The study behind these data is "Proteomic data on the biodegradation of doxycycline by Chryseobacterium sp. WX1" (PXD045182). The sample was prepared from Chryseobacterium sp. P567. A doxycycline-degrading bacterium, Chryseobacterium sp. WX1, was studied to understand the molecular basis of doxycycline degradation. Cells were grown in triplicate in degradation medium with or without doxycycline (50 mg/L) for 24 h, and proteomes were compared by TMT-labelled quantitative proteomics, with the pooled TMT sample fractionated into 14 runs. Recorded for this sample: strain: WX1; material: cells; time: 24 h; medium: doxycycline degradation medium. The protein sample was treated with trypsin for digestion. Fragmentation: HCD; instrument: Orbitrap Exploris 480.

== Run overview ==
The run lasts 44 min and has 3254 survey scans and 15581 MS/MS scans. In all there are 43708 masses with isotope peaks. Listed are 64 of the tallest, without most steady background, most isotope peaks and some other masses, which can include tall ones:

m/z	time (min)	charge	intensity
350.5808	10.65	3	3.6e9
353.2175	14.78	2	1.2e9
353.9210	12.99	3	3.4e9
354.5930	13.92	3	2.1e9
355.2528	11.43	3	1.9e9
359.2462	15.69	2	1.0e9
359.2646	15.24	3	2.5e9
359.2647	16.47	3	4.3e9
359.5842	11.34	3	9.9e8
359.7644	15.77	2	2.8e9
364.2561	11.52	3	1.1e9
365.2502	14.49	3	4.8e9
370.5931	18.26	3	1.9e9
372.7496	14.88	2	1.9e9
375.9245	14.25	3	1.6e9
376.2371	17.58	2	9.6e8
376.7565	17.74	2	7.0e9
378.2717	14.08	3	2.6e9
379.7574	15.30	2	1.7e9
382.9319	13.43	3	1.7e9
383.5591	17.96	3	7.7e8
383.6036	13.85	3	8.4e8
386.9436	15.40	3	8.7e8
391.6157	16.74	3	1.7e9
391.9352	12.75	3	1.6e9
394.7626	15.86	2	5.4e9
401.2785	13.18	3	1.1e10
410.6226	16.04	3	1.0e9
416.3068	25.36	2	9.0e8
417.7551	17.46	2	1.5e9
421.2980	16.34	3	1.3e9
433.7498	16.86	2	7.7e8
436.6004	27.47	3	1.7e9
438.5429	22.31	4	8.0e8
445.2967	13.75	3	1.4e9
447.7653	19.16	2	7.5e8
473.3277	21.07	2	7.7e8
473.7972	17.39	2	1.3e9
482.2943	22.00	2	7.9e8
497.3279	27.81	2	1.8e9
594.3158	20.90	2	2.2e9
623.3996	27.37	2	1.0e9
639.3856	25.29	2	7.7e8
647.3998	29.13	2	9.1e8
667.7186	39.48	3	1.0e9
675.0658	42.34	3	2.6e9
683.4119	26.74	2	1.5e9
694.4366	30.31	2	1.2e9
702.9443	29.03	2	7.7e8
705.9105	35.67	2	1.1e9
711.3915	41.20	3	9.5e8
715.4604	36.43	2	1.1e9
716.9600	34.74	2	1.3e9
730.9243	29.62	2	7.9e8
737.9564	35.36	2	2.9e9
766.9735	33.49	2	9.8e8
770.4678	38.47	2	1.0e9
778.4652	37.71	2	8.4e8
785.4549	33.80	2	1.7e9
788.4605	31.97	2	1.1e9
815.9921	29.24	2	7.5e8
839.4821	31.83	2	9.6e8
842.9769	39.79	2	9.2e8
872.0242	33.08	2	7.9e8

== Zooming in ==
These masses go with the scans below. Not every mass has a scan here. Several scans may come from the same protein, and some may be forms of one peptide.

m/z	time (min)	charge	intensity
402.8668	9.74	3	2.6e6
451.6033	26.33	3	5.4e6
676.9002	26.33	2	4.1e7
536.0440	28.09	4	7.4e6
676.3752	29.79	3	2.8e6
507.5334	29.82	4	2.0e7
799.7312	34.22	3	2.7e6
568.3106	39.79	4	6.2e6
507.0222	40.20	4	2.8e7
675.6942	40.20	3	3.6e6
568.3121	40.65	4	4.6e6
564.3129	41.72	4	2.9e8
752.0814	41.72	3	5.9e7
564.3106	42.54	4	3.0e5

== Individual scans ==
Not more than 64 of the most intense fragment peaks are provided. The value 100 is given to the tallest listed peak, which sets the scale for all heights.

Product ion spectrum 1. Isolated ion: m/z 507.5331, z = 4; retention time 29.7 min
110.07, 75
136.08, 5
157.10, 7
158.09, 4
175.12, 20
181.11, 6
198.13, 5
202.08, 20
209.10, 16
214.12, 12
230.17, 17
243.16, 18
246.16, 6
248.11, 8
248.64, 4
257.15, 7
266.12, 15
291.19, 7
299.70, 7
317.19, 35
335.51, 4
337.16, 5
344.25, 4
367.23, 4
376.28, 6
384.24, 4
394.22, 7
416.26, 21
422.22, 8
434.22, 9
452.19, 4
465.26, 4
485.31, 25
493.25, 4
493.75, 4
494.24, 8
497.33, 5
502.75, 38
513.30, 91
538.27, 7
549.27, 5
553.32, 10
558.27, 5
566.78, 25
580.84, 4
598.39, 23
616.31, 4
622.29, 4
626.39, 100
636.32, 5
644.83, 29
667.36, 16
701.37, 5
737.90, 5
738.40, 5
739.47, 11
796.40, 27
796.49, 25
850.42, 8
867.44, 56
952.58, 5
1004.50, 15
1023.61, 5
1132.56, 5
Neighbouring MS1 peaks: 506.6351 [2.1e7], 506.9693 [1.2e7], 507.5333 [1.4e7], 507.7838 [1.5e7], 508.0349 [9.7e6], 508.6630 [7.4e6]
Peak labels: imm(H) 110.07 | internal-GV 157.10 | y1-NH3 158.09 | y1 175.12 | internal-AH-CO 181.11 | internal-AH 209.10 | internal-GVG 214.12 | whole tag 230.17 | y2 246.16 | internal-GAH 266.12 | y3 317.19 | y9 3+ 335.51 | internal-GAHA 337.16 | y4 416.26 | internal-NHVA 422.22 | y8 2+ 434.22 | internal-HAEN 452.19 | a2 485.31 | y9-H2O 2+ 493.75 | y9-NH3 2+ 494.24 | y9 2+ 502.75 | b2 513.30 | y10 2+ 538.27 | y5 553.32 | y11-NH3 2+ 558.27 | y11 2+ 566.78 | b9 2+ 580.84 | a3 598.39 | b3 626.39 | y13-NH3 2+ 636.32 | y13 2+ 644.83 | y6 667.36 | y14 2+ 701.37 | b12 2+ 737.90 | b12 2+ iso1 738.40 | b4 739.47 | y7 796.40 | b5 796.49 | y8-NH3 850.42 | y8 867.44 | b7 952.58 | y9 1004.50 | b8 1023.61 | y11 1132.56
Peptide call: [TMT6plex]-PWLIGVGAHAENHVAAR
Assignment confidence: near certain

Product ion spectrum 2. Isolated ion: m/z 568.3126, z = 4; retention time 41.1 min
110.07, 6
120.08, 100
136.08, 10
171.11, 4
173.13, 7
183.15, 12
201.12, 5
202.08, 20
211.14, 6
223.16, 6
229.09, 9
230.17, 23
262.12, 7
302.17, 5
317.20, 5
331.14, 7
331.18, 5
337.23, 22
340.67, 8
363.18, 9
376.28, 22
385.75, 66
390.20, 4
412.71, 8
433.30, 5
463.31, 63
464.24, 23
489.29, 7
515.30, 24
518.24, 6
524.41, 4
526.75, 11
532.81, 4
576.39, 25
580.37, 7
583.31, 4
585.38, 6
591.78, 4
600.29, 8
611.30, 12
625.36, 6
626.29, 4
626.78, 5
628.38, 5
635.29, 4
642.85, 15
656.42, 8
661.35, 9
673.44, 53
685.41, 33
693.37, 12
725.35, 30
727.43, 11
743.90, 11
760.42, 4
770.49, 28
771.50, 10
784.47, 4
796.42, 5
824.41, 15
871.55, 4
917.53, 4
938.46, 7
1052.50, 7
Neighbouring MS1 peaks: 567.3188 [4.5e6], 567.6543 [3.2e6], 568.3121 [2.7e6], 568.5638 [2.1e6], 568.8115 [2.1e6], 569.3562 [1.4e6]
Peak labels: imm(F) 120.08 | internal-SI-CO 173.13 | internal-PL-CO 183.15 | internal-SI 201.12 | internal-PL 211.14 | y2-H2O 2+ 223.16 | internal-NN 229.09 | whole tag 230.17 | internal-FN 262.12 | internal-SIT 302.17 | b1 317.20 | y4 2+ 337.23 | y1 376.28 | y5 2+ 385.75 | y2 463.31 | b2 464.24 | y3 576.39 | a3 583.31 | b3 611.30 | y4-NH3 656.42 | b4-CH4SO 661.35 | y4 673.44 | b4 725.35 | b5-CH4SO 760.42 | a5 796.42 | b5 824.41 | y6 871.55 | b6 938.46 | b7 1052.50
Peptide call: [TMT6plex]-SM[Oxidation]FNVNNFSITPPLSK[TMT6plex]
Assignment confidence: near certain

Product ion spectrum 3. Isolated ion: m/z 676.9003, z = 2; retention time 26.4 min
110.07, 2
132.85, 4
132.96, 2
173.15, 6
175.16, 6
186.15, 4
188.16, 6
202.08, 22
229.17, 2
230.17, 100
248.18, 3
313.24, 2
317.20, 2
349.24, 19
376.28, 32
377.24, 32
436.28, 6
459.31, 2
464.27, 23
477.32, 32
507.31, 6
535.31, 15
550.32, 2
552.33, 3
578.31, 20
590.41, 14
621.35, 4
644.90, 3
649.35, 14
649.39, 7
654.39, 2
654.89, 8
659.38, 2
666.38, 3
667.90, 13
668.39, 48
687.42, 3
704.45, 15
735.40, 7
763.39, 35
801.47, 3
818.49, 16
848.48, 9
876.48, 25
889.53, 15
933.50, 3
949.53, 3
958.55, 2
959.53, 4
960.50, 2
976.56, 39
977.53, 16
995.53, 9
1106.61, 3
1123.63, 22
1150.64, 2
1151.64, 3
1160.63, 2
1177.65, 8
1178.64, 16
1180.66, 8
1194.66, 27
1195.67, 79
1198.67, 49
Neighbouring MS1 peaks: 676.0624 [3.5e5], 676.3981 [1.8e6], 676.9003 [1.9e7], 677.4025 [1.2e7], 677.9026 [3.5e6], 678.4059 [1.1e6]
Peak labels: whole tag 230.17 | a1 349.24 | y1 376.28 | b1 377.24 | a2 436.28 | y2-H2O 459.31 | b2 464.27 | y2 477.32 | a3 507.31 | b3 535.31 | y3 590.41 | a4 621.35 | b4 649.35 | parent-H2O 2+ 667.90 | parent-NH3 2+ 668.39 | y4-NH3 687.42 | y4 704.45 | a5 735.40 | b5 763.39 | y5-NH3 801.47 | y5 818.49 | a6 848.48 | b6 876.48 | y6 889.53 | a7 949.53 | y7-H2O 958.55 | b7-NH3 960.50 | y7 976.56 | b7 977.53
Peptide call: [TMT6plex]-FSANNLTK[TMT6plex]
Assignment confidence: near certain

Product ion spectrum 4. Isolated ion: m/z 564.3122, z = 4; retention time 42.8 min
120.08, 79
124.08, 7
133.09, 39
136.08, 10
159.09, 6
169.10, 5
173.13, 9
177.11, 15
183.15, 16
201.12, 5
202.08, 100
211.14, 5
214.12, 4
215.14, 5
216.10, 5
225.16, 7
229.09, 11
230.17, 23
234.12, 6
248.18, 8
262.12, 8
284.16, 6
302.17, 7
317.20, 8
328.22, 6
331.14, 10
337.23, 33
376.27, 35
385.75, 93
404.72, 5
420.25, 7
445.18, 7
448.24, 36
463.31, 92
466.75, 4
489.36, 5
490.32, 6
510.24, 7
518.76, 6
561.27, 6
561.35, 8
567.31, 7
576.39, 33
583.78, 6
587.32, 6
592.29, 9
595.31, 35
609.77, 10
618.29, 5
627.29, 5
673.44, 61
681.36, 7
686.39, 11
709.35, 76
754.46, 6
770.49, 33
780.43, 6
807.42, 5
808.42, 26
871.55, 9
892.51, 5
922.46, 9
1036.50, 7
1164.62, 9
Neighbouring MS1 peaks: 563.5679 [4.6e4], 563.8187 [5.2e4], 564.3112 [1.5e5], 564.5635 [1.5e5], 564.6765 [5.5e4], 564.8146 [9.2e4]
Relative to scan 2, the neutral mass is about 16.00 Da lighter. Recurring here: scan 2's b1, y1, y2, y3, y4, y4 2+, y5 2+ and y6. Moved by the same mass: scan 2's b2 to 448.24, b3 to 595.31, b4 to 709.35, b5 to 808.42, b6 to 922.46.
Peak labels: imm(F) 120.08 | internal-SI-CO 173.13 | internal-PL-CO 183.15 | internal-SI 201.12 | internal-PL 211.14 | internal-NV 214.12 | internal-IT 215.14 | internal-NN 229.09 | whole tag 230.17 | internal-FN-CO 234.12 | internal-FN 262.12 | internal-SIT-H2O 284.16 | internal-SIT 302.17 | b1 317.20 | y4-H2O 2+ 328.22 | y4 2+ 337.23 | y1 376.27 | y5 2+ 385.75 | a2 420.25 | b2 448.24 | y2 463.31 | a3 567.31 | y3 576.39 | b3 595.31 | y4 673.44 | b4 709.35 | y5 770.49 | a5 780.43 | b5 808.42 | y6 871.55 | b6 922.46 | b7 1036.50
Peptide call: [TMT6plex]-SMFNVNNFSITPPLSK[TMT6plex]
Assignment confidence: near certain

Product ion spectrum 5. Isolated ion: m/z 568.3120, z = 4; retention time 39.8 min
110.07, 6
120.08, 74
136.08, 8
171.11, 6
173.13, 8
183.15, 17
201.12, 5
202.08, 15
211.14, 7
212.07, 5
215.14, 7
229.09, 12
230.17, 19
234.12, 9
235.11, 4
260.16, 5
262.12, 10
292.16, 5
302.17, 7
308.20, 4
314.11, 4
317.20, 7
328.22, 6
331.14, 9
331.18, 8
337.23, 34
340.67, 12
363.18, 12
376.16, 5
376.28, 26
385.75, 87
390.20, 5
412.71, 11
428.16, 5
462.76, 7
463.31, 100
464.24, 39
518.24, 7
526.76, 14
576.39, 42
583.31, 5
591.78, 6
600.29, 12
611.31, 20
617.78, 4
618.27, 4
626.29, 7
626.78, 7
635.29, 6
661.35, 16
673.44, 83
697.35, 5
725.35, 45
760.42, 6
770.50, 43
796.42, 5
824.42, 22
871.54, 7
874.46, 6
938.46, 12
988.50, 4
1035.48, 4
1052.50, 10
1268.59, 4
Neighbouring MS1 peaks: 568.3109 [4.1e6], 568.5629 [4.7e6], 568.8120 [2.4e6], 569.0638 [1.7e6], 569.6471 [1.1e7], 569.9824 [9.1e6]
The same precursor as scan 2. Shared peaks include that scan's b7, y1, y2, y3, y4, y4 2+, y5 2+ and y6.
Peak labels: imm(F) 120.08 | internal-SI-CO 173.13 | internal-PL-CO 183.15 | internal-SI 201.12 | internal-PL 211.14 | internal-IT 215.14 | internal-NN 229.09 | whole tag 230.17 | internal-FN-CO 234.12 | internal-FS 235.11 | internal-FN 262.12 | internal-SIT 302.17 | internal-PPL 308.20 | b1 317.20 | y4-H2O 2+ 328.22 | y4 2+ 337.23 | internal-NNF 376.16 | y1 376.28 | y5 2+ 385.75 | y2 463.31 | b2 464.24 | y3 576.39 | a3 583.31 | b3 611.31 | b4-CH4SO 661.35 | y4 673.44 | a4 697.35 | b4 725.35 | b5-CH4SO 760.42 | y5 770.50 | a5 796.42 | b5 824.42 | y6 871.54 | b6-CH4SO 874.46 | b6 938.46 | b7-CH4SO 988.50 | b7-NH3 1035.48 | b7 1052.50 | b9-H2O 1268.59
Peptide call: [TMT6plex]-SM[Oxidation]FNVNNFSITPPLSK[TMT6plex]
Assignment confidence: near certain

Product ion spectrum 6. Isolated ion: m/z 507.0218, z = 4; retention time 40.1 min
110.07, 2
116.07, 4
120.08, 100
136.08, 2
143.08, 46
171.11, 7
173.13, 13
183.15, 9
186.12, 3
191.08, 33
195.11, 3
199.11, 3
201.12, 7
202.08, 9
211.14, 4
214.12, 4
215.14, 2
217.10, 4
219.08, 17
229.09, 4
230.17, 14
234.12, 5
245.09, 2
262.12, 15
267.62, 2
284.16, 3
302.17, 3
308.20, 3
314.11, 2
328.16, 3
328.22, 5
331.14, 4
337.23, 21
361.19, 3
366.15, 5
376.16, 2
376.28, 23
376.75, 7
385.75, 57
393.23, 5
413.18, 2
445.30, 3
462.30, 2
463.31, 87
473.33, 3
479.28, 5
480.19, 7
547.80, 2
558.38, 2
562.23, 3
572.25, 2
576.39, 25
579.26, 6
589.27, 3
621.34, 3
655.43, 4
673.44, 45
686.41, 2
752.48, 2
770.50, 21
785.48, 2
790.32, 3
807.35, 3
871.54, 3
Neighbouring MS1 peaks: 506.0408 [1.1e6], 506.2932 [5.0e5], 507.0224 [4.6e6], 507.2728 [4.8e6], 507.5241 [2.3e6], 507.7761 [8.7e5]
Relative to scan 4, this peptide measures about 229.16 Da lighter. Recurring here: scan 4's y1, y2, y3, y4, y4 2+, y5, y5 2+ and y6. Moved by the same mass: that scan's b2 to 219.08, b3 to 366.15, b4 to 480.19, b5 to 579.26, b7 to 807.35.
Peak labels: imm(F) 120.08 | internal-TP-CO 171.11 | internal-SI-CO 173.13 | internal-PL-CO 183.15 | internal-NV-CO 186.12 | a2 191.08 | internal-PP 195.11 | internal-TP 199.11 | internal-SI 201.12 | internal-PL 211.14 | internal-NV 214.12 | internal-IT 215.14 | b2 219.08 | internal-NN 229.09 | whole tag 230.17 | internal-FN-CO 234.12 | internal-FN 262.12 | internal-SIT-H2O 284.16 | internal-SIT 302.17 | internal-PPL 308.20 | internal-NVN 328.16 | y4-H2O 2+ 328.22 | y4 2+ 337.23 | internal-FNV 361.19 | b3 366.15 | internal-NNF 376.16 | y1 376.28 | y5-H2O 2+ 376.75 | y5 2+ 385.75 | y2-H2O 445.30 | y2 463.31 | b4 480.19 | y3-H2O 558.38 | b5-NH3 562.23 | y3 576.39 | b5 579.26 | y4-H2O 655.43 | y4 673.44 | y5-H2O 752.48 | y5 770.50 | b7-NH3 790.32 | b7 807.35 | y6 871.54
Peptide call: SMFNVNNFSITPPLSK[TMT6plex]
Assignment confidence: near certain

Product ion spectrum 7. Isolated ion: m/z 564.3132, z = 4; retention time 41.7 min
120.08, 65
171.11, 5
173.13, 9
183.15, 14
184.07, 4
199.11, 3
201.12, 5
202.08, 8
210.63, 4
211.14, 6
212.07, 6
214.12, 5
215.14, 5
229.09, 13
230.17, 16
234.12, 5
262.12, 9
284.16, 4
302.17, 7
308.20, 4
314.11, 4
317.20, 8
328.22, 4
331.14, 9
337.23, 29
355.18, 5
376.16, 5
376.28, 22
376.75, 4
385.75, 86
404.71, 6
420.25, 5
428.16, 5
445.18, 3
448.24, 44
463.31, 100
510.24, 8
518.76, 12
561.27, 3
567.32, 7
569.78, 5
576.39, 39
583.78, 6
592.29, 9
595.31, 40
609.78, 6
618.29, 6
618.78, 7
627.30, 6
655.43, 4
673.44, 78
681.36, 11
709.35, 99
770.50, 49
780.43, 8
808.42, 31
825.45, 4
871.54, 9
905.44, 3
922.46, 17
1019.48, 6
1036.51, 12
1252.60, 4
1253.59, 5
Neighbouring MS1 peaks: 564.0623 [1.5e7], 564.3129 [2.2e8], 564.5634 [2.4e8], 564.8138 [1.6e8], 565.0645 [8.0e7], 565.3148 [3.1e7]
Same precursor as scan 4. The peaks in common include scan 4's y1, y2, y3, y4, y4 2+, y5, y5 2+ and y6.
Peak labels: imm(F) 120.08 | internal-TP-CO 171.11 | internal-SI-CO 173.13 | internal-PL-CO 183.15 | internal-TP 199.11 | internal-SI 201.12 | internal-PL 211.14 | internal-NV 214.12 | internal-IT 215.14 | internal-NN 229.09 | whole tag 230.17 | internal-FN-CO 234.12 | internal-FN 262.12 | internal-SIT-H2O 284.16 | internal-SIT 302.17 | internal-PPL 308.20 | b1 317.20 | y4-H2O 2+ 328.22 | y4 2+ 337.23 | internal-NNF 376.16 | y1 376.28 | y5-H2O 2+ 376.75 | y5 2+ 385.75 | a2 420.25 | b2 448.24 | y2 463.31 | a3 567.32 | y3 576.39 | b3 595.31 | y4-H2O 655.43 | y4 673.44 | a4 681.36 | b4 709.35 | y5 770.50 | a5 780.43 | b5 808.42 | y6 871.54 | b6-NH3 905.44 | b6 922.46 | b7-NH3 1019.48 | b7 1036.51 | b9-H2O 1252.60 | b9-NH3 1253.59
Peptide call: [TMT6plex]-SMFNVNNFSITPPLSK[TMT6plex]
Assignment confidence: near certain

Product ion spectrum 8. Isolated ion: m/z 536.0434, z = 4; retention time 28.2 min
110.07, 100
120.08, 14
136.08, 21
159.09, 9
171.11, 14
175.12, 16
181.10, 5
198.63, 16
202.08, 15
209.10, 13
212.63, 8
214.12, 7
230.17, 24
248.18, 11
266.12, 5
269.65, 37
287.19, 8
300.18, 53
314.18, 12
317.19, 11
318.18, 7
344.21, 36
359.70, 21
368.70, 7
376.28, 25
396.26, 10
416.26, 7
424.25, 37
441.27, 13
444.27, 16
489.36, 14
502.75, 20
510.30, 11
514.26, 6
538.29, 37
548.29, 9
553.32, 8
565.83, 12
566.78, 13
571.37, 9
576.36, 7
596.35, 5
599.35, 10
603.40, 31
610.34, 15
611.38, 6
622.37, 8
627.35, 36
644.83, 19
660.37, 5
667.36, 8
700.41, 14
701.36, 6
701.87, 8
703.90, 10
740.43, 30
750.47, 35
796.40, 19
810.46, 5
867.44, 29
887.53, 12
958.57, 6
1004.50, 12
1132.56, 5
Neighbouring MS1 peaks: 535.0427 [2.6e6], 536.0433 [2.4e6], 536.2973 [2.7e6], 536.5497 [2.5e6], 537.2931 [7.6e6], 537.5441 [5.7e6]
Relative to scan 1, this peptide measures about 114.04 Da heavier. The peaks in common include that scan's y6, y7, y8, y9, y9 2+, y11, y11 2+ and y13 2+. Shifted by that mass: that scan's b2 to 627.35 (b3 here), b3 to 740.43 (b4 here).
Peak labels: imm(H) 110.07 | imm(W) 159.09 | y1 175.12 | internal-GVG 214.12 | whole tag 230.17 | internal-GAH 266.12 | y3 317.19 | b1 344.21 | y4 416.26 | b2 441.27 | y9 2+ 502.75 | y5 553.32 | y11 2+ 566.78 | a3 599.35 | b3 627.35 | y13 2+ 644.83 | y6 667.36 | b4 740.43 | y7 796.40 | y8 867.44 | y9 1004.50 | y11 1132.56
Peptide call: [TMT6plex]-NPWLIGVGAHAENHVAAR
Assignment confidence: near certain

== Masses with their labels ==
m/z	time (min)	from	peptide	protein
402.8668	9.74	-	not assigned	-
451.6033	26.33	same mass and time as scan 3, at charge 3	[TMT6plex]-FSANNLTK[TMT6plex]	OmpA family protein (A0A411DNB2)
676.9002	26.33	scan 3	[TMT6plex]-FSANNLTK[TMT6plex]	OmpA family protein (A0A411DNB2)
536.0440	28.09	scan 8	[TMT6plex]-NPWLIGVGAHAENHVAAR	OmpA family protein (A0A411DNB2)
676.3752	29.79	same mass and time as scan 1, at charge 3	[TMT6plex]-PWLIGVGAHAENHVAAR	OmpA family protein (A0A411DNB2)
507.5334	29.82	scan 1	[TMT6plex]-PWLIGVGAHAENHVAAR	OmpA family protein (A0A411DNB2)
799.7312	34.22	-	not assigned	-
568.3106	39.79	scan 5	[TMT6plex]-SM[Oxidation]FNVNNFSITPPLSK[TMT6plex]	OmpA family protein (A0A411DNB2)
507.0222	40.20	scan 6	SMFNVNNFSITPPLSK[TMT6plex]	OmpA family protein (A0A411DNB2)
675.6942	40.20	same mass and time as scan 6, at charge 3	SMFNVNNFSITPPLSK[TMT6plex]	OmpA family protein (A0A411DNB2)
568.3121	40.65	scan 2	[TMT6plex]-SM[Oxidation]FNVNNFSITPPLSK[TMT6plex]	OmpA family protein (A0A411DNB2)
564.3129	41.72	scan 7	[TMT6plex]-SMFNVNNFSITPPLSK[TMT6plex]	OmpA family protein (A0A411DNB2)
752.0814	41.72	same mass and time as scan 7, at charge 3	[TMT6plex]-SMFNVNNFSITPPLSK[TMT6plex]	OmpA family protein (A0A411DNB2)
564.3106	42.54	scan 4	[TMT6plex]-SMFNVNNFSITPPLSK[TMT6plex]	OmpA family protein (A0A411DNB2)

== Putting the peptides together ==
- Scans 1, 2, 3, 4, 5, 6, 7 and 8: 4 peptides of OmpA family protein (EU348_11990, A0A411DNB2, Chryseobacterium indologenes). These scans cover residues 26-43 and 50-73 of its 503 residues.